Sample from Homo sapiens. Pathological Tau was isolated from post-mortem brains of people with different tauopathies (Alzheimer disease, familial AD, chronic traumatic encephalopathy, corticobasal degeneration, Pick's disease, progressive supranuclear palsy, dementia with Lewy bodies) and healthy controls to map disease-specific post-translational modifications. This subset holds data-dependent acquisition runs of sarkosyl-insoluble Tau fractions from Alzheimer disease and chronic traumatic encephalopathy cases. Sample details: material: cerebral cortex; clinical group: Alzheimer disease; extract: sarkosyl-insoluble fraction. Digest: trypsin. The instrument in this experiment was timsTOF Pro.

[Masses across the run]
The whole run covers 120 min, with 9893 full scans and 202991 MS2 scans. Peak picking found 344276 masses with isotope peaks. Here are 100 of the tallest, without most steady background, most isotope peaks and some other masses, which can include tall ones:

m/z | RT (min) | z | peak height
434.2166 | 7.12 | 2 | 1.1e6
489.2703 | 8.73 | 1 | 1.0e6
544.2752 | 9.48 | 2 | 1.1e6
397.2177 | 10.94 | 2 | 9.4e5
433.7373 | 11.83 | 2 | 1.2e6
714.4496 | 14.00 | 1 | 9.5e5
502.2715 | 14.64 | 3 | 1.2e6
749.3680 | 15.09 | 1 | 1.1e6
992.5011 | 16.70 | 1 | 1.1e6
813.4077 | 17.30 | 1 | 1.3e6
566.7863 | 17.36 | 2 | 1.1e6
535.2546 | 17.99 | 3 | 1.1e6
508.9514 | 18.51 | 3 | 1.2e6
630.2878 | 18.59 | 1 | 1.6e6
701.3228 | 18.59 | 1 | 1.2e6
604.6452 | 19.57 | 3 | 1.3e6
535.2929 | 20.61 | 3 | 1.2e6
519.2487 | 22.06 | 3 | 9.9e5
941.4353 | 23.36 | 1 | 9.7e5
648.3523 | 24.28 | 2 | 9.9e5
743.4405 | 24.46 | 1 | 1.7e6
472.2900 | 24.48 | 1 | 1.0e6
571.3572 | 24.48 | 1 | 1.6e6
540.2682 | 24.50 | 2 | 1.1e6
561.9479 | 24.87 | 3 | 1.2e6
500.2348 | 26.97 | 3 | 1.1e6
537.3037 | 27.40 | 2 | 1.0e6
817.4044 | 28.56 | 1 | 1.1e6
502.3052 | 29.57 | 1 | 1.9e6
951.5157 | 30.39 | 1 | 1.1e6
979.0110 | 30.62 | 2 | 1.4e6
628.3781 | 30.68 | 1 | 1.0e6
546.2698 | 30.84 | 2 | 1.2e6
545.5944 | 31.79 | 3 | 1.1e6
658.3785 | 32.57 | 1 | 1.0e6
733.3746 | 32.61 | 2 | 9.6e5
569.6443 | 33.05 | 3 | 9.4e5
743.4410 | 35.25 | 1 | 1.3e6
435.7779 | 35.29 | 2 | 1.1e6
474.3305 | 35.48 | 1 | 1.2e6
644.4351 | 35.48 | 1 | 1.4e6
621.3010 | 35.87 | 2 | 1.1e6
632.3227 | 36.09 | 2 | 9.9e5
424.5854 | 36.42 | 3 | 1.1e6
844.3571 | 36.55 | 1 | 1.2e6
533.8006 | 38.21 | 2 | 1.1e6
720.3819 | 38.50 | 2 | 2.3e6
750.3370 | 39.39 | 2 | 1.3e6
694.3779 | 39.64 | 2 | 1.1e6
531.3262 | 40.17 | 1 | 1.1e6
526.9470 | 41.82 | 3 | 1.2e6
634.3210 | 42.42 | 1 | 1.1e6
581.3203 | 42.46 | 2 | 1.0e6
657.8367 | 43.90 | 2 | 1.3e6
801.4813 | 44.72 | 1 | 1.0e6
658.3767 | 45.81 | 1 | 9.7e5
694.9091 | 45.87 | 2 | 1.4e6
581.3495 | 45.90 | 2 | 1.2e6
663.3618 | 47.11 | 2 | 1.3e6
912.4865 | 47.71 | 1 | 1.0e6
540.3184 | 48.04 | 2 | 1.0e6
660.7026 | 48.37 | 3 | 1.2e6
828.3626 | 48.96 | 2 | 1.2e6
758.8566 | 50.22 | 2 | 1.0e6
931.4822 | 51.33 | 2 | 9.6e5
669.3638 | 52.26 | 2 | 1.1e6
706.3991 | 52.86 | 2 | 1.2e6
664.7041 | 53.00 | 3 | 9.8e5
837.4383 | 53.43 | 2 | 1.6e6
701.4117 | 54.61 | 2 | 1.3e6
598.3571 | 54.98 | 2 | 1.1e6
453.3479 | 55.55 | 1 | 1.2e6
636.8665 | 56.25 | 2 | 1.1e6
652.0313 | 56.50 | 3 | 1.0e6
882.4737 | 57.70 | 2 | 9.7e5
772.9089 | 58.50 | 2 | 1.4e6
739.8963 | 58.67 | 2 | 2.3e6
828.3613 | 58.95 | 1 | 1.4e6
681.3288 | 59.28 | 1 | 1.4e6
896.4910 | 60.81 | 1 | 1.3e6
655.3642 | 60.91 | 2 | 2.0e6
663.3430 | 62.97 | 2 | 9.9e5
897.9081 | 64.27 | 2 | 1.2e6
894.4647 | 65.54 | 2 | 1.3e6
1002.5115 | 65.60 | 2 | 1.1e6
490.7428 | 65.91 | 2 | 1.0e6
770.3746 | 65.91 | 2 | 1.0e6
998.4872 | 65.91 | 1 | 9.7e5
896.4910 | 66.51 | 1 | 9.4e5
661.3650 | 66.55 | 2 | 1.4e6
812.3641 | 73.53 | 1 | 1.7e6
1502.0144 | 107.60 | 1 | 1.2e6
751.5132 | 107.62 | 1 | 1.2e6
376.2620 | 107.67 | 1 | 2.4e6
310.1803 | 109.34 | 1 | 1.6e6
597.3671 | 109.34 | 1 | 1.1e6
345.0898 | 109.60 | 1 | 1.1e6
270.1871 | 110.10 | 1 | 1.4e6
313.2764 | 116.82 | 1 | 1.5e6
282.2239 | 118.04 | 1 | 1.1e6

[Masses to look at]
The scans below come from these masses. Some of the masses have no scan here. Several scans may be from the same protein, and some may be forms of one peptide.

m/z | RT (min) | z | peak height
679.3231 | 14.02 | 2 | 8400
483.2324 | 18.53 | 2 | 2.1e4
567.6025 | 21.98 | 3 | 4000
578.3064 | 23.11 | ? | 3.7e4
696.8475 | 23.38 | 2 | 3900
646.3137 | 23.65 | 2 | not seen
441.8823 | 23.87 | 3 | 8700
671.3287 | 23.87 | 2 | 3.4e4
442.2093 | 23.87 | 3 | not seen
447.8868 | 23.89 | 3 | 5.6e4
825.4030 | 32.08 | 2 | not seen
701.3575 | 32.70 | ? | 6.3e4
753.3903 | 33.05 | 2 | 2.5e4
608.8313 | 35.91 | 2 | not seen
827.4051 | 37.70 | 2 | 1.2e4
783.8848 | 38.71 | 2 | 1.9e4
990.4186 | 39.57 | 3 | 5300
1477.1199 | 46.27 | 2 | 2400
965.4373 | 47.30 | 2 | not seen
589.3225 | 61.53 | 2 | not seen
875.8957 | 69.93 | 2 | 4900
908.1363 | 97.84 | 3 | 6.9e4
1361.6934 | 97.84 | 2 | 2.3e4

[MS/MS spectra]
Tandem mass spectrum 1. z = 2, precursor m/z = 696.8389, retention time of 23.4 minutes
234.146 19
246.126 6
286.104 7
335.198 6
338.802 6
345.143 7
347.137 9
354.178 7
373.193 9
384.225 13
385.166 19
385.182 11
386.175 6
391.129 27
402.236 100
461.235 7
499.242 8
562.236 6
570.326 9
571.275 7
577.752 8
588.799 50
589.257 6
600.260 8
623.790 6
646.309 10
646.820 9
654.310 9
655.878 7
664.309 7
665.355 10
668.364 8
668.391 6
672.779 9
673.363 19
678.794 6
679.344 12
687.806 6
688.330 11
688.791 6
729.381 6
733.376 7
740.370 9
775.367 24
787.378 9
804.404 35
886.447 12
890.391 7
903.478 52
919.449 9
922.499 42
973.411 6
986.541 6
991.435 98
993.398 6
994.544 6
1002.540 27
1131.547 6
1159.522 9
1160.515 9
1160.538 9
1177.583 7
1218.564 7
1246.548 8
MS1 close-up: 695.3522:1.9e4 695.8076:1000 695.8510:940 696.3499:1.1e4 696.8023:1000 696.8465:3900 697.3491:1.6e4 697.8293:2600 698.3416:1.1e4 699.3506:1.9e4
Labelled peaks: 234.15: y2 | 402.24: y4 | 673.36: y6 | 804.40: y7 | 903.48: y8 | 1002.54: y9 | 588.80: y10++ | 646.31: y11++ | 391.13: b3 | 589.26: b5 | 991.44: b8 | 1159.52: b10 | 1246.55: b11 | 623.79: b11++ | 384.23: y4-H2O | 787.38: y7-NH3 | 886.45: y8-NH3 | 973.41: b8-H2O | 1218.56: a11 | 688.33: precursor-NH3++ | 373.19: internal C[+71.0371]VV
Sequences that fit: {"TDC[+71.0371]VVMRDPASK": "99%"}
From: Heterogeneous nuclear ribonucleoproteins A2/B1 (HNRNPA2B1, P22626)

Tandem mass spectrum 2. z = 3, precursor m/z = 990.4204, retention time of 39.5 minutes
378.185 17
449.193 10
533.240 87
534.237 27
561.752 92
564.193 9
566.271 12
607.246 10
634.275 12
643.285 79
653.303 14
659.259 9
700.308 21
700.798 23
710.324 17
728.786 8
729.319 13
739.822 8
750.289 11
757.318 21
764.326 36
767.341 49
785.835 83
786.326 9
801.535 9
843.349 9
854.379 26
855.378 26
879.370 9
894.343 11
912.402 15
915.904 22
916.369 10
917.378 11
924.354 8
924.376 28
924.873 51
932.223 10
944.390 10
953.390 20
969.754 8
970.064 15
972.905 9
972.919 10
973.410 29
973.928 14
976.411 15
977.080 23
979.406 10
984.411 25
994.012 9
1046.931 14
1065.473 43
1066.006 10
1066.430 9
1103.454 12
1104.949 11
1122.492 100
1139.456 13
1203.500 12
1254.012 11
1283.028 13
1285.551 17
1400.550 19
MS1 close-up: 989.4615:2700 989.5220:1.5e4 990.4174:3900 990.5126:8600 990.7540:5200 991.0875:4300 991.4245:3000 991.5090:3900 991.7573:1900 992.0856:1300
Labelled peaks: 566.27: y6 | 653.30: y7 | 710.32: y8 | 767.34: y9 | 854.38: y10 | 1065.47: y13 | 533.24: y13++ | 1122.49: y14 | 561.75: y14++ | 1285.55: y15 | 643.29: y15++ | 700.31: y16++ | 915.90: y21++ | 944.39: y22++ | 972.92: y23++ | 1103.45: y25++ | 1254.01: y28++ | 607.25: b7 | 764.33: b8 | 1139.46: b12 | 757.32: b16++ | 785.84: b17++ | 924.38: b19++ | 634.28: y15-H2O++ | 984.41: precursor-H2O+++ | 855.38: y10 isotope | 924.87: b19++ isotope
Sequences that fit: {"SGNFGGSR[+0.9840]NM[+15.9949]GGPYGGGNYGPGGSGGSGGYGGR": "90%"}
From: Heterogeneous nuclear ribonucleoproteins A2/B1 (HNRNPA2B1, P22626)

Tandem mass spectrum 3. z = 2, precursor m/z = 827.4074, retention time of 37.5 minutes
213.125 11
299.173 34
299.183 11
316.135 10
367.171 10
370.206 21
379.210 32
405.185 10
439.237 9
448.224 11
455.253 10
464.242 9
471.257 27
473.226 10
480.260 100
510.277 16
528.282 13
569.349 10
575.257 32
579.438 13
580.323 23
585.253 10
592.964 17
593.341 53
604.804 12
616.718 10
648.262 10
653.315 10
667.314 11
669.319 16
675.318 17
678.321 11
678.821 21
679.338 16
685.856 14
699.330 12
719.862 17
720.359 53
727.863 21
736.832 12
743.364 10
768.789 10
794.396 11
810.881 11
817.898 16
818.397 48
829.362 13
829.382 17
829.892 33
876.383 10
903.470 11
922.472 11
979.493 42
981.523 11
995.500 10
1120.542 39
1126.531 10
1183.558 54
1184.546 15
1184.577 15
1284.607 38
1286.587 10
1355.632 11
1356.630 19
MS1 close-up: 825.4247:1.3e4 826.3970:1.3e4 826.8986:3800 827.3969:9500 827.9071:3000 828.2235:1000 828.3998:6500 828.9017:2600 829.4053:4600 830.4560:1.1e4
Labelled peaks: 379.21: y3 | 480.26: y4 | 593.34: y5 | 922.47: y8 | 979.49: y9 | 1126.53: y10 | 1183.56: y11 | 1284.61: y12 | 1355.63: y13 | 678.32: y13++ | 727.86: y14++ | 299.17: b3 | 370.21: b4 | 471.26: b5 | 528.28: b6 | 675.32: b7 | 669.32: y13-H2O++ | 510.28: b6-H2O | 818.40: precursor-H2O++
Sequences that fit: {"AQVATGM[+15.9949]GSNQITFGR": "99%"}
From: Epsin-2 (EPN2, O95208)

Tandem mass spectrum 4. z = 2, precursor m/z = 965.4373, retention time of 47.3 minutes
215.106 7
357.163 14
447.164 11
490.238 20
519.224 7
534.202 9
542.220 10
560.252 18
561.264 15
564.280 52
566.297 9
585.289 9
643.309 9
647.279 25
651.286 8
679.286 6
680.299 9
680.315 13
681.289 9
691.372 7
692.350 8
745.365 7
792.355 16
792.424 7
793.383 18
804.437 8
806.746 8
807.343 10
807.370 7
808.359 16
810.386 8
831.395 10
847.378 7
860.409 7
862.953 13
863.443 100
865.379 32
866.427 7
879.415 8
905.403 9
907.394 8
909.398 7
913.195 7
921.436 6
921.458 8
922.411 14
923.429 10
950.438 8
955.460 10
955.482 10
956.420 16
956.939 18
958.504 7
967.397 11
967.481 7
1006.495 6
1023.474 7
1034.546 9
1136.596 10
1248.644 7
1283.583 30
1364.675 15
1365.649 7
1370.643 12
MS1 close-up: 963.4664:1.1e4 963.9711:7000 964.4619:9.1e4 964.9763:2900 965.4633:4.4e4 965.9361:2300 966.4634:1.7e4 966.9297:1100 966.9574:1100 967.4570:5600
Labelled peaks: 490.24: y3 | 692.35: y5 | 793.38: y6 | 922.41: y7 | 1023.47: y8 | 1283.58: y10 | 1370.64: y11 | 865.38: y14++ | 560.25: b5 | 647.28: b6 | 907.39: b8 | 905.40: y7-NH3 | 357.16: b3-H2O | 956.42: precursor-H2O++ | 956.94: precursor-NH3++ | 447.16: internal SC[+71.0371]GQ
Sequences that fit: {"LSC[+71.0371]GQSPYTETTTWER": "99%"}
From: Isoform 2 of Ras GTPase-activating protein nGAP (RASAL2, Q9UJF2-2)

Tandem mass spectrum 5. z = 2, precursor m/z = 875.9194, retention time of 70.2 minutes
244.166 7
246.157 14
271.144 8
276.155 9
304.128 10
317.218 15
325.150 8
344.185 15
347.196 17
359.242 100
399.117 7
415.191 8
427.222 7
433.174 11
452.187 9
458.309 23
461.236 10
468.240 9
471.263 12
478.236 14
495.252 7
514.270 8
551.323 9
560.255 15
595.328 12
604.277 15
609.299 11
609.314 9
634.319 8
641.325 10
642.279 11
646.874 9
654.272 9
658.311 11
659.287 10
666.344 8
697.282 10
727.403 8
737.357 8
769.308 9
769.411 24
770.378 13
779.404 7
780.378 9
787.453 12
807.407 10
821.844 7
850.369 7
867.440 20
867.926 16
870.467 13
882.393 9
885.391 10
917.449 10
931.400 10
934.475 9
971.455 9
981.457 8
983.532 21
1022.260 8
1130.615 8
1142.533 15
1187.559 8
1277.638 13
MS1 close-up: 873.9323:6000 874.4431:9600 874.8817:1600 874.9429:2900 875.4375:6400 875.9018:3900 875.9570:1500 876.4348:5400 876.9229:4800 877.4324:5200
Labelled peaks: 246.16: y2 | 359.24: y3 | 458.31: y4 | 609.30: y5 | 779.40: y7 | 981.46: y9 | 271.14: b4 | 641.33: b7 | 770.38: b8 | 885.39: b9 | 1142.53: b12 | 495.25: b6-H2O
Sequences that fit: {"AAAGELQEDSGLC[+47.9847]VLAR": "90%"}
From: EF-hand domain-containing protein D2 (EFHD2, Q96C19)

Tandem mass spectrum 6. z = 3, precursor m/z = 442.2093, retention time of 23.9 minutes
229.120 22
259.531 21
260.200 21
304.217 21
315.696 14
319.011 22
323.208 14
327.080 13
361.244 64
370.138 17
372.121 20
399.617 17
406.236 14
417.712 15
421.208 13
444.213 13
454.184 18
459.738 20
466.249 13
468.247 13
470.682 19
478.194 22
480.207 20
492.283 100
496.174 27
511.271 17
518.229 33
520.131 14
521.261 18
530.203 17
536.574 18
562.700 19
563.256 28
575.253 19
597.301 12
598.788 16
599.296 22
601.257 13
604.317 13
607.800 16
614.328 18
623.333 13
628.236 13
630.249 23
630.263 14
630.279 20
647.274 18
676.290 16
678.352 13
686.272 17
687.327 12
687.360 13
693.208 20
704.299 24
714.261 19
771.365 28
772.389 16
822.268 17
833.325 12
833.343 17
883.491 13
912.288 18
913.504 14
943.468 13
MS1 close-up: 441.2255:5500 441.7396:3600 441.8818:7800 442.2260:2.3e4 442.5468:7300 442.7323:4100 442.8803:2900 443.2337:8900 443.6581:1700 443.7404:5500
Labelled peaks: 260.20: y2 | 361.24: y3 | 492.28: y4 | 678.35: y6 | 468.25: y8++ | 518.23: b4 | 647.27: b5 | 704.30: b6 | 833.33: b7 | 459.74: y8-NH3++ | 598.79: y10-NH3++ | 372.12: b3-H2O | 630.25: b5-NH3 | 686.27: b6-H2O | 421.21: internal YKE | 444.21: internal KEGE
Sequences that fit: {"[-17.0265]-QDYKEGEMTLK": "99%"}
From: Proteasome subunit alpha type-4 (PSMA4, P25789)

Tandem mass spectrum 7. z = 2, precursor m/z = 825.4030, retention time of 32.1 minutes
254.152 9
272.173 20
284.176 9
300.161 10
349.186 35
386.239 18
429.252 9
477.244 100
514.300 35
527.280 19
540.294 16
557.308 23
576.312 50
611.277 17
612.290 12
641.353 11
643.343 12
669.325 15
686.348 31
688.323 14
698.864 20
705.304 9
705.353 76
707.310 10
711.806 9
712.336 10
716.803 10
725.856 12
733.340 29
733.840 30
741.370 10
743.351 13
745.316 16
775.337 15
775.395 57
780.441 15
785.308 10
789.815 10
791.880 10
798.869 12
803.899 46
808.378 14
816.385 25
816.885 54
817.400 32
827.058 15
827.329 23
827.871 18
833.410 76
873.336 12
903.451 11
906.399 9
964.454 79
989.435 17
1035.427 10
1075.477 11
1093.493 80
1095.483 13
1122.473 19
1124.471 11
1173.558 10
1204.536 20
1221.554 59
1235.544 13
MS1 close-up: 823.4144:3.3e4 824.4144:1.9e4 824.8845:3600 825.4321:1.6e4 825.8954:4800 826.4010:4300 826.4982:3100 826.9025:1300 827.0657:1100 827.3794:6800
Labelled peaks: 349.19: y3 | 477.24: y4 | 576.31: y5 | 705.35: y6 | 833.41: y7 | 964.45: y8 | 1093.49: y9 | 1221.55: y10 | 611.28: y10++ | 733.34: y12++ | 429.25: b4 | 557.31: b5 | 686.35: b6 | 817.40: b7 | 1173.56: b10 | 688.32: y6-NH3 | 1075.48: y9-H2O | 1204.54: y10-NH3 | 254.15: b3-H2O | 669.33: b6-NH3 | 816.39: precursor-H2O++ | 816.89: precursor-NH3++ | 733.84: y12++ isotope
Sequences that fit: {"ALSR[+0.9840]QEMQEVQSSR": "90%"}
From: Heterogeneous nuclear ribonucleoproteins A2/B1 (HNRNPA2B1, P22626)

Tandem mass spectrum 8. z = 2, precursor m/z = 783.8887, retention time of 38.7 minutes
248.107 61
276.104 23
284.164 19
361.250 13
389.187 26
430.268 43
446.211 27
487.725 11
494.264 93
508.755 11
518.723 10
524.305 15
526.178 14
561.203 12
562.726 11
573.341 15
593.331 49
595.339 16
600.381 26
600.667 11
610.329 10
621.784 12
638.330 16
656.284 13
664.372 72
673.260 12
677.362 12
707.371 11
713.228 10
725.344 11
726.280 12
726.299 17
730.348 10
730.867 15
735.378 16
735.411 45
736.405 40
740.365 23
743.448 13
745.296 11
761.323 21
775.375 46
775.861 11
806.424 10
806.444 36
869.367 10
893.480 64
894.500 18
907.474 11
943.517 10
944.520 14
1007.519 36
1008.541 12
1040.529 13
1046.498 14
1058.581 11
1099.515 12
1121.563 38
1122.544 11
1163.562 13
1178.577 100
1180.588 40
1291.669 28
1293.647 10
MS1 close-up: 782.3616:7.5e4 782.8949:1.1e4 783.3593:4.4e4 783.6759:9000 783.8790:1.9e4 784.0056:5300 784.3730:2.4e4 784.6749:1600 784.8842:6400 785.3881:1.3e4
Labelled peaks: 494.26: y4 | 593.33: y5 | 664.37: y6 | 735.41: y7 | 806.44: y8 | 893.48: y9 | 1007.52: y10 | 1121.56: y11 | 1178.58: y12 | 1291.67: y13 | 276.10: b2 | 389.19: b3 | 446.21: b4 | 761.32: b7 | 430.27: y4-CH4SO | 943.52: y10-CH4SO | 656.28: b6-H2O | 248.11: a2 | 775.38: precursor-NH3++
Sequences that fit: {"TC[+71.0371]IGNNSAAAVSM[+15.9949]LK": "99%"}
From: Proteasome subunit alpha type-4 (PSMA4, P25789)

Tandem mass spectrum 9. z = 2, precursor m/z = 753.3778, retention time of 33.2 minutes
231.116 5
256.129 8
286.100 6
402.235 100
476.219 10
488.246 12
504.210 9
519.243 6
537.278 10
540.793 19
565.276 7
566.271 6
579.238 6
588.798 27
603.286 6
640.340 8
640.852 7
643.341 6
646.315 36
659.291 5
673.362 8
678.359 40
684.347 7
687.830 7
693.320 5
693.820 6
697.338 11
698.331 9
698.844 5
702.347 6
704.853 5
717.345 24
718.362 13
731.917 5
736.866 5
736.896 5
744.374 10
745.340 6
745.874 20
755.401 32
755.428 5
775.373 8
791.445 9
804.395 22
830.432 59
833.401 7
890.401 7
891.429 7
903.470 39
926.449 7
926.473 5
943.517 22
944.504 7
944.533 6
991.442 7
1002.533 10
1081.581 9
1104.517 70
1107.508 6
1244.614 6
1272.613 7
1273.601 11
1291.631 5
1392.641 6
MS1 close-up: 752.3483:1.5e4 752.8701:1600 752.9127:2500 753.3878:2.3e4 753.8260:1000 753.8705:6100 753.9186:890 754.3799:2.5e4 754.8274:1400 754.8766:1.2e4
Against scan 1, this peptide measures about 113.08 Da heavier. Shared peaks include that scan's y4, y6, y7, y8, y9, y10++ and y11++. Shifted by that mass: that scan's b3 to 504.21 (b4 here), b5 to 702.35 (b6 here), b8 to 1104.52 (b9 here), b10 to 1272.61 (b11 here).
Labelled peaks: 402.24: y4 | 673.36: y6 | 804.40: y7 | 903.47: y8 | 1002.53: y9 | 588.80: y10++ | 1291.63: y11 | 646.32: y11++ | 1392.64: y12 | 504.21: b4 | 603.29: b5 | 702.35: b6 | 833.40: b7 | 1104.52: b9 | 1272.61: b11 | 1273.60: y11-H2O | 687.83: y12-H2O++ | 684.35: b6-H2O | 476.22: a4 | 1244.61: a11 | 744.37: precursor-H2O++ | 231.12: internal VM | 256.13: internal PAS
Sequences that fit: {"LTDC[+71.0371]VVMRDPASK": "99%"}
From: Heterogeneous nuclear ribonucleoproteins A2/B1 (HNRNPA2B1, P22626)

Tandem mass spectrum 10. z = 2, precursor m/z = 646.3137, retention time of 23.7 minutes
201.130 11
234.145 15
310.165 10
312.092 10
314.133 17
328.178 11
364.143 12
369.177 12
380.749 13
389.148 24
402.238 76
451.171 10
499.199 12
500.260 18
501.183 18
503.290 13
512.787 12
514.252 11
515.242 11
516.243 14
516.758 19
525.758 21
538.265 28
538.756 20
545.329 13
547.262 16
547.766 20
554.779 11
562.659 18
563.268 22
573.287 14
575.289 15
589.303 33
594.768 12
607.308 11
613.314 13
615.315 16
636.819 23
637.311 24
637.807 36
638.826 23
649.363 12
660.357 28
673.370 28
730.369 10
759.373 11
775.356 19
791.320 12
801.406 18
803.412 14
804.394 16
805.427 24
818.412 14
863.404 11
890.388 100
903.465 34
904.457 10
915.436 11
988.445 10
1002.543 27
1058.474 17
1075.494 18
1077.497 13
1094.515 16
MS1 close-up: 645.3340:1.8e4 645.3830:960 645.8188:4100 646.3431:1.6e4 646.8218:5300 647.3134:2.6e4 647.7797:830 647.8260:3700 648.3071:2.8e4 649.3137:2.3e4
Relative to scan 1, the neutral mass is about 101.05 Da lighter. Shared peaks include that scan's y2, y4, y6, y7, y8 and y9. Moved by the same mass: scan 1's b8 to 890.39 (b7 here), b10 to 1058.47 (b9 here).
Labelled peaks: 234.15: y2 | 402.24: y4 | 673.37: y6 | 804.39: y7 | 903.47: y8 | 1002.54: y9 | 389.15: b3 | 775.36: b6 | 890.39: b7 | 1058.47: b9 | 328.18: y6-H2O++ | 637.31: precursor-H2O++ | 637.81: precursor-NH3++
Sequences that fit: {"DC[+71.0371]VVMRDPASK": "99%"}
From: Heterogeneous nuclear ribonucleoproteins A2/B1 (HNRNPA2B1, P22626)

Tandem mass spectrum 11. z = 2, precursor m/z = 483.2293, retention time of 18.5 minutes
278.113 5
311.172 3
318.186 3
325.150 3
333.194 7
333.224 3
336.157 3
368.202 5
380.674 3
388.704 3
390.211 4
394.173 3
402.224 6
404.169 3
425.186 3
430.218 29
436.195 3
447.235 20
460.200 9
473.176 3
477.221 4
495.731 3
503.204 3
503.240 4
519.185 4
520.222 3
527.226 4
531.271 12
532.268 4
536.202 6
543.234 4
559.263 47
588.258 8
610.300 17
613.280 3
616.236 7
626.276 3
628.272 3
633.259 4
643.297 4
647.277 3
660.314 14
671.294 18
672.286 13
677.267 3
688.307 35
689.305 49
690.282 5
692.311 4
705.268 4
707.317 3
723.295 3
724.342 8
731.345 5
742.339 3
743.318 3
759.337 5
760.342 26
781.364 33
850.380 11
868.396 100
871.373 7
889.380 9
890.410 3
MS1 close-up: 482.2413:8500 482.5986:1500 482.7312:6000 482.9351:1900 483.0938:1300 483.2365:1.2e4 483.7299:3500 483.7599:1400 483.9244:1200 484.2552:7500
Labelled peaks: 333.19: y2 | 390.21: y3 | 447.24: y4 | 610.30: y5 | 724.34: y6 | 781.36: y7 | 868.40: y8 | 633.26: b7 | 707.32: y6-NH3 | 850.38: y8-H2O | 616.24: b7-NH3 | 278.11: internal YGG
Sequences that fit: {"PSGNYGGWK": "99%"}
From: Proteasome subunit alpha type-4 (PSMA4, P25789)

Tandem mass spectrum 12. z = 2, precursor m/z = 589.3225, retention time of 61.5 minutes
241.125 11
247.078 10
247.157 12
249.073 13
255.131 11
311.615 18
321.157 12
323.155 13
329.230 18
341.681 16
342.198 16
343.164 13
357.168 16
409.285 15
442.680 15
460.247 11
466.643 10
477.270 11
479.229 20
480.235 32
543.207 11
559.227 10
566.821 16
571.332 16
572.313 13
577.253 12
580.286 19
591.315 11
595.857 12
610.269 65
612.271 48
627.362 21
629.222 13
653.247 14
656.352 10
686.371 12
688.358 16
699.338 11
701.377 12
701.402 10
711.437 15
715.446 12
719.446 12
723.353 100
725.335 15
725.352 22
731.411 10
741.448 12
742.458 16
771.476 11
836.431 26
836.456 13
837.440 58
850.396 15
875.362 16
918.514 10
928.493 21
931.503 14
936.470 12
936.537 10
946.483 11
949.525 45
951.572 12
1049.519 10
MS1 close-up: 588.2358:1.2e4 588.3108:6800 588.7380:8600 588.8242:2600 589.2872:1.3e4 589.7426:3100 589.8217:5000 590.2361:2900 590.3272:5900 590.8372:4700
Labelled peaks: 321.16: y2 | 479.23: y4 | 610.27: y5 | 723.35: y6 | 836.43: y7 | 949.53: y8 | 342.20: b3 | 931.50: y8-H2O
Sequences that fit: {"EVLLLMSAC[+71.0371]K": "99%"}
From: Isoform 2 of Synaptoporin (SYNPR, Q8TBG9-2) (or a close relative)

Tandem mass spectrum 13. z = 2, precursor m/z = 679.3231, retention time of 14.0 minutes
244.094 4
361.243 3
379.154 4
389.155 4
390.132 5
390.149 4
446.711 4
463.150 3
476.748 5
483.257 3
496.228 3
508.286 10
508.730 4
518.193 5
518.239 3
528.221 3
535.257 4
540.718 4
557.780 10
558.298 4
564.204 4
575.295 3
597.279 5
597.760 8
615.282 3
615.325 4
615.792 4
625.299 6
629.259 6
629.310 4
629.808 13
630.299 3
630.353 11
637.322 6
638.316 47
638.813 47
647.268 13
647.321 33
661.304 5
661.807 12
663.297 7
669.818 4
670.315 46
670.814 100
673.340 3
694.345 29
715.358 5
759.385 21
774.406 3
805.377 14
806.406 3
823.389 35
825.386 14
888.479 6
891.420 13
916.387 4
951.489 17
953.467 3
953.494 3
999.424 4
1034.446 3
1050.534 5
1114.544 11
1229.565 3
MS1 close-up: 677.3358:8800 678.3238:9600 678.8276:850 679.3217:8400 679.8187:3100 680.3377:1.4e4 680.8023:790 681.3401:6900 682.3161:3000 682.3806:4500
Labelled peaks: 361.24: y3 | 508.29: y4 | 637.32: y5 | 694.35: y6 | 823.39: y7 | 951.49: y8 | 1114.54: y9 | 557.78: y9++ | 1229.57: y10 | 615.28: y10++ | 244.09: b2 | 535.26: b4 | 759.39: y7-CH4SO | 805.38: y7-H2O | 390.13: b3-NH3 | 647.27: b5-NH3 | 1034.45: b9-CH4SO | 540.72: b9-H2O++ | 597.76: b10-NH3++ | 379.15: a3 | 647.32: precursor-CH4SO++ | 670.32: precursor-H2O++ | 670.81: precursor-NH3++ | 463.15: internal EGEM[+15.9949]
Sequences that fit: {"QDYKEGEM[+15.9949]TLK": "99%"}
From: Proteasome subunit alpha type-4 (PSMA4, P25789)

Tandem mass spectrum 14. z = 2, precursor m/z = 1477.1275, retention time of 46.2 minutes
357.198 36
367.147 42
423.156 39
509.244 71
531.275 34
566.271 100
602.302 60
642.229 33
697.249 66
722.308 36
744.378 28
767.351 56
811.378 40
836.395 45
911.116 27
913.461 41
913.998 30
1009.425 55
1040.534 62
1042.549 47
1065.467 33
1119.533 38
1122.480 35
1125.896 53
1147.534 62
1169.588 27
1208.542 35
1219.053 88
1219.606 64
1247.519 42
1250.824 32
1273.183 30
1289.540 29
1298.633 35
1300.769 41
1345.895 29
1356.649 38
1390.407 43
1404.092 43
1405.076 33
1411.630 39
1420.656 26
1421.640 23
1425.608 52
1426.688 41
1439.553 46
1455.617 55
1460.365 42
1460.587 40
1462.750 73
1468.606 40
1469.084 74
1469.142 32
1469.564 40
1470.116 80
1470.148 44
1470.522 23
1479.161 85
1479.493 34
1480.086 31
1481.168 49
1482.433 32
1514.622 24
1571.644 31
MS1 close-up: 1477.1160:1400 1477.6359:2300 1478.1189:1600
Labelled peaks: no assignments
Sequences that fit: unknown

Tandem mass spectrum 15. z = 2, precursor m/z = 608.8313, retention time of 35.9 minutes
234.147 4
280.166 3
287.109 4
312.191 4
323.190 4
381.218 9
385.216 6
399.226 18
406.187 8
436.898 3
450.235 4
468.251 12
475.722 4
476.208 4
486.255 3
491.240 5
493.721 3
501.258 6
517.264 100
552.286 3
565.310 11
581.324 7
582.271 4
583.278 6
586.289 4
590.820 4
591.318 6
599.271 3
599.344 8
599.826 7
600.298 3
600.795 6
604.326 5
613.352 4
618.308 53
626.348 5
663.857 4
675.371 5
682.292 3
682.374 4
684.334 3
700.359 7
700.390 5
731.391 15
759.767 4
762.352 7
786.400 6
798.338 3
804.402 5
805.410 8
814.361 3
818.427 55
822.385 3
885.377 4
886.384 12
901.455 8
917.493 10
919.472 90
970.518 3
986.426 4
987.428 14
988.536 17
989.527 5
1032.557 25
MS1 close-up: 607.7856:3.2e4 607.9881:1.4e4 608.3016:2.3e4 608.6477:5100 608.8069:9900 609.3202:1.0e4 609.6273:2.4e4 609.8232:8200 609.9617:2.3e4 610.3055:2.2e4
Labelled peaks: 234.15: y2 | 517.26: y5 | 618.31: y6 | 731.39: y7 | 818.43: y8 | 919.47: y9 | 1032.56: y10 | 565.31: y11++ | 399.23: b4 | 486.26: b5 | 599.34: b6 | 700.39: b7 | 600.30: y6-H2O | 901.46: y9-H2O | 280.17: b3-H2O | 381.22: b4-H2O | 468.25: b5-H2O | 581.32: b6-H2O | 682.37: b7-H2O | 599.83: precursor-H2O++ | 312.19: internal PIT | 613.35: internal PITSLT
Sequences that fit: {"SPITSLTPGESK": "99%"}
From: Synaptotagmin-11 (SYT11, Q9BT88)

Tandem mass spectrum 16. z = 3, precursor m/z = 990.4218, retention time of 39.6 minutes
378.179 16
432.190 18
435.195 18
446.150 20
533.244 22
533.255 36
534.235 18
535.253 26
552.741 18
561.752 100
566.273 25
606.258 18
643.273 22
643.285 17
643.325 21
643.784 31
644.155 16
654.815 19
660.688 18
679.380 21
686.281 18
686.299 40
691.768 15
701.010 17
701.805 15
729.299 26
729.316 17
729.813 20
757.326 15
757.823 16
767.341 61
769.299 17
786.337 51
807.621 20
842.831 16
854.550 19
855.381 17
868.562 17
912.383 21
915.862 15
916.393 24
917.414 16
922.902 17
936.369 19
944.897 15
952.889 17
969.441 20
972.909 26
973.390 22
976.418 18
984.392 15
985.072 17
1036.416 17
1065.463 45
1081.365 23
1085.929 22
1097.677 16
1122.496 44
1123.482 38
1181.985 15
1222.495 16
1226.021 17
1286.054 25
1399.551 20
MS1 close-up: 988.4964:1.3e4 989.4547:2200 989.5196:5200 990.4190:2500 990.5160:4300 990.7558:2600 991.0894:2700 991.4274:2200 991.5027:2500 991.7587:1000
Same precursor as scan 2 and at about the same time. A modification may sit on another residue here, which would move the fragments between the two sites. Shared peaks include that scan's y6, y9, y13, y13++, y14, y14++ and y15++.
Labelled peaks: 566.27: y6 | 767.34: y9 | 1065.46: y13 | 533.24: y13++ | 1122.50: y14 | 561.75: y14++ | 643.29: y15++ | 729.30: y17++ | 757.82: y18++ | 786.34: y19++ | 916.39: y21++ | 944.90: y22++ | 973.39: y23++ | 1181.99: y26++ | 842.83: b18++ | 952.89: b20++ | 435.20: y4-NH3 | 552.74: y14-H2O++ | 936.37: y22-NH3++ | 915.86: b19-NH3++ | 1222.50: b28-NH3++ | 984.39: precursor-H2O+++ | 432.19: internal PYGGG
Sequences that fit: {"SGNFGGSRNM[+15.9949]GGPYGGGN[+0.9840]YGPGGSGGSGGYGGR": "55%", "SGN[+0.9840]FGGSRNM[+15.9949]GGPYGGGNYGPGGSGGSGGYGGR": "10%", "SGNFGGSRN[+0.9840]M[+15.9949]GGPYGGGNYGPGGSGGSGGYGGR": "10%"}
The peaks do not settle the modification site.
From: Heterogeneous nuclear ribonucleoproteins A2/B1 (HNRNPA2B1, P22626), if the peptide is right

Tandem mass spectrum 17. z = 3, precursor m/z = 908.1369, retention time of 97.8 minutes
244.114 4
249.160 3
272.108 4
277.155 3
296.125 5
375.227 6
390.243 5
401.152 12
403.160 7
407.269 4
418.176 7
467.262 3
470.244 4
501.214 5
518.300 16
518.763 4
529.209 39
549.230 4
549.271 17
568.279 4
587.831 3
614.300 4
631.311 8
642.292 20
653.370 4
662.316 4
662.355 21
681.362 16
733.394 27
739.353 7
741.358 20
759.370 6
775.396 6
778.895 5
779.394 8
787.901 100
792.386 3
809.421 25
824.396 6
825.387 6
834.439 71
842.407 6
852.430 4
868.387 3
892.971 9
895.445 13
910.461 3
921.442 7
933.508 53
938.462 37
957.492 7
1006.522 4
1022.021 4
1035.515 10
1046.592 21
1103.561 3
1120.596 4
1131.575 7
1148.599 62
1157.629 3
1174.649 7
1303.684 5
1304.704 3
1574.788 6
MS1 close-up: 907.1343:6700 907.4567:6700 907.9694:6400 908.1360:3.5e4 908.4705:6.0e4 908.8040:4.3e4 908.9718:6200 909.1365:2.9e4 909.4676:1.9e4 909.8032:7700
Labelled peaks: 375.23: y3 | 549.27: y4 | 662.36: y5 | 733.39: y6 | 834.44: y7 | 933.51: y8 | 467.26: y8++ | 1046.59: y9 | 1174.65: y10 | 587.83: y10++ | 1303.68: y11 | 1574.79: y13 | 787.90: y13++ | 892.97: y15++ | 957.49: y16++ | 277.16: b2 | 390.24: b3 | 518.30: b4 | 681.36: b5 | 809.42: b6 | 938.46: b7 | 1035.52: b8 | 1148.60: b9 | 1157.63: y10-NH3 | 778.90: y13-H2O++ | 779.39: y13-NH3++ | 792.39: b6-NH3 | 921.44: b7-NH3 | 1131.58: b9-NH3 | 249.16: a2 | 653.37: a5 | 244.11: internal PC[+71.0371]-CO | 272.11: internal PC[+71.0371] | 401.15: internal PC[+71.0371]E | 529.21: internal PC[+71.0371]EQ | 549.23: internal QYQE | 642.29: internal PC[+71.0371]EQL | 741.36: internal PC[+71.0371]EQLV
Sequences that fit: {"YLLQYQEPIPC[+71.0371]EQLVTALC[+71.0371]DIK": "99%"}
From: Proteasome subunit alpha type-4 (PSMA4, P25789)

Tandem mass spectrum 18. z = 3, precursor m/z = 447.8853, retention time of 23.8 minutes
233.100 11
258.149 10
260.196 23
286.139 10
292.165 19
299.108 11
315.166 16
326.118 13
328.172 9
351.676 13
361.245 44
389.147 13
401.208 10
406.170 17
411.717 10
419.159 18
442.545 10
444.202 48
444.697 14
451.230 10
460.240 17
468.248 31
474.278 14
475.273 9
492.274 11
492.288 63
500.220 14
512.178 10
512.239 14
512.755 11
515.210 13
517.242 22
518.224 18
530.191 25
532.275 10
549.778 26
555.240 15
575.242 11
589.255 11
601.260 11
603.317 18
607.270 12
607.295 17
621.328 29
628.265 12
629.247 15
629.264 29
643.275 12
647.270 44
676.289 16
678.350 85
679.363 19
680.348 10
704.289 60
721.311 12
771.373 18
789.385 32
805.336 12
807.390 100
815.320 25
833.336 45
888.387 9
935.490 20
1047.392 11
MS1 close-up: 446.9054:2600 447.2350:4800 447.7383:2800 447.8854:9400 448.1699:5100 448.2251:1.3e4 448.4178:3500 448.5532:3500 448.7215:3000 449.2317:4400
Compared with scan 13, this peptide measures about 16.00 Da lighter. The peaks in common include scan 13's y3. Shifted by that mass: that scan's y4 to 492.29, y5 to 621.33, y6 to 678.35, y7 to 807.39, y8 to 935.49.
Labelled peaks: 260.20: y2 | 361.25: y3 | 492.29: y4 | 621.33: y5 | 678.35: y6 | 807.39: y7 | 935.49: y8 | 468.25: y8++ | 549.78: y9++ | 607.30: y10++ | 721.31: b6 | 474.28: y4-H2O | 603.32: y5-H2O | 789.39: y7-H2O | 389.15: b3-H2O | 517.24: b4-H2O | 518.22: b4-NH3 | 647.27: b5-NH3 | 704.29: b6-NH3 | 833.34: b7-NH3 | 589.26: b10-H2O++ | 292.17: internal YK | 315.17: internal KEG | 419.16: internal GEMT
Sequences that fit: {"QDYKEGEMTLK": "99%"}
From: Proteasome subunit alpha type-4 (PSMA4, P25789)

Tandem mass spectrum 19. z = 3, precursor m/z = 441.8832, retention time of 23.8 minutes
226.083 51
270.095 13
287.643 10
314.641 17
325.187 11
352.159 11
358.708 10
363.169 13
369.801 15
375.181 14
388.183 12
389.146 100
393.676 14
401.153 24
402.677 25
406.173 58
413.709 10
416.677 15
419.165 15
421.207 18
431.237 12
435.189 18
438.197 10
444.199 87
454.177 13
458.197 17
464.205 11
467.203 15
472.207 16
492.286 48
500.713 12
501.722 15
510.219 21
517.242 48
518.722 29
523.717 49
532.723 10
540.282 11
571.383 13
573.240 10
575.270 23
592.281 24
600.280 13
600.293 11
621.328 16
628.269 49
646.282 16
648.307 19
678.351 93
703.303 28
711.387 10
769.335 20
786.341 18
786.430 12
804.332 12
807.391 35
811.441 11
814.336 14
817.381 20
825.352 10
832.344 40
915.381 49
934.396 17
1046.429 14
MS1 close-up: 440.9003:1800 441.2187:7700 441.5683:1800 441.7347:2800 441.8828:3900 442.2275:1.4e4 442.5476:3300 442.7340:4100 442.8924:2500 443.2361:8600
Relative to scan 18, this peptide measures about 18.01 Da lighter. The peaks in common include that scan's y4, y5, y6 and y7. Shifted by that mass: that scan's b6 to 703.30.
Labelled peaks: 492.29: y4 | 621.33: y5 | 678.35: y6 | 807.39: y7 | 226.08: b2 | 389.15: b3 | 517.24: b4 | 646.28: b5 | 703.30: b6 | 352.16: b6++ | 832.34: b7 | 416.68: b7++ | 532.72: b9++ | 628.27: b5-H2O | 314.64: b5-H2O++ | 814.34: b7-H2O | 1046.43: b9-H2O | 523.72: b9-H2O++ | 421.21: internal YKE
Sequences that fit: {"QD[-18.0106]YKEGEMTLK": "85%"}
From: Proteasome subunit alpha type-4 (PSMA4, P25789)

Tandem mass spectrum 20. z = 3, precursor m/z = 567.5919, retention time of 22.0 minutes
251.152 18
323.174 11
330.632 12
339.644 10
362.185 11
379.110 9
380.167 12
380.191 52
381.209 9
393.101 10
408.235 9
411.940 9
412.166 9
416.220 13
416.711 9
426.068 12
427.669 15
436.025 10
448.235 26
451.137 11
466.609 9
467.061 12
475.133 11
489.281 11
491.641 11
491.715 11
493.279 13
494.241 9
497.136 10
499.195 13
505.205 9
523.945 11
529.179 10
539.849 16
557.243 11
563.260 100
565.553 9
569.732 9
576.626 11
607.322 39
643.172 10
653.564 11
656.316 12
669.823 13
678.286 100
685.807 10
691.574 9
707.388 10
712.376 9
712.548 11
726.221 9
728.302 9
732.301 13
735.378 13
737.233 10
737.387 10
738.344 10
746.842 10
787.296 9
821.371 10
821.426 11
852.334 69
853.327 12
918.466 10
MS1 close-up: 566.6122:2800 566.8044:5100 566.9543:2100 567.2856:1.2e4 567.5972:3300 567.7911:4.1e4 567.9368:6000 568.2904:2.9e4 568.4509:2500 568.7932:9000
Labelled peaks: 448.24: y3 | 563.26: y4 | 678.29: y5 | 339.64: y5++ | 852.33: y6 | 251.15: b2 | 380.19: b3 | 493.28: b4 | 607.32: b5 | 735.38: b6 | 362.19: b3-H2O | 707.39: a6
Sequences that fit: {"LHEINQNC[+71.0371]DDVC[+71.0371]R": "99%"}
From: Ras-related protein Rab-35 (RAB35, Q15286)

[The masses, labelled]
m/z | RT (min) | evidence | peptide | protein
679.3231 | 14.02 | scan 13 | QDYKEGEM[+15.9949]TLK | PSMA4
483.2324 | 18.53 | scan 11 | PSGNYGGWK | PSMA4
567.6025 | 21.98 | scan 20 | LHEINQNC[+71.0371]DDVC[+71.0371]R | RAB35
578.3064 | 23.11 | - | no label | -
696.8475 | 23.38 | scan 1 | TDC[+71.0371]VVMRDPASK | HNRNPA2B1
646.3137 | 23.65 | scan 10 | DC[+71.0371]VVMRDPASK | HNRNPA2B1
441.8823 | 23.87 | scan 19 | QD[-18.0106]YKEGEMTLK | PSMA4
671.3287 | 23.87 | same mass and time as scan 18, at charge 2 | QDYKEGEMTLK | PSMA4
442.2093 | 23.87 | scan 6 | [-17.0265]-QDYKEGEMTLK | PSMA4
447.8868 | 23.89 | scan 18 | QDYKEGEMTLK | PSMA4
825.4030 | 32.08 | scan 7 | ALSR[+0.9840]QEMQEVQSSR | HNRNPA2B1
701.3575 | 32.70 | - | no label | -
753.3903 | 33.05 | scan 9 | LTDC[+71.0371]VVMRDPASK | HNRNPA2B1
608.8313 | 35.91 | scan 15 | SPITSLTPGESK | SYT11
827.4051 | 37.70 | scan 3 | AQVATGM[+15.9949]GSNQITFGR | EPN2
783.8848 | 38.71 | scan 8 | TC[+71.0371]IGNNSAAAVSM[+15.9949]LK | PSMA4
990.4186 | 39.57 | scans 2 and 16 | SGNFGGSR[+0.9840]NM[+15.9949]GGPYGGGNYGPGGSGGSGGYGGR | HNRNPA2B1
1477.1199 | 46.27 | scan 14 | no label | -
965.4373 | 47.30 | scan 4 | LSC[+71.0371]GQSPYTETTTWER | RASAL2
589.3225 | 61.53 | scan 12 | EVLLLMSAC[+71.0371]K | SYNPR (or a close relative)
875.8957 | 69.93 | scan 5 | AAAGELQEDSGLC[+47.9847]VLAR | EFHD2
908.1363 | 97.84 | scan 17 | YLLQYQEPIPC[+71.0371]EQLVTALC[+71.0371]DIK | PSMA4
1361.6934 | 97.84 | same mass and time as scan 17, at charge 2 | YLLQYQEPIPC[+71.0371]EQLVTALC[+71.0371]DIK | PSMA4

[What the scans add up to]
- Scans 1, 2, 7, 9 and 10: 5 peptides of Heterogeneous nuclear ribonucleoproteins A2/B1 (HNRNPA2B1, P22626). These scans cover residues 47-59, 187-200 and 318-350 of its 353 residues. Scan 16 may belong here too.
- Scans 6, 8, 11, 13, 17, 18 and 19: 4 peptides of Proteasome subunit alpha type-4 (PSMA4, P25789). These scans cover residues 97-118, 152-160 and 162-187 of its 261 residues.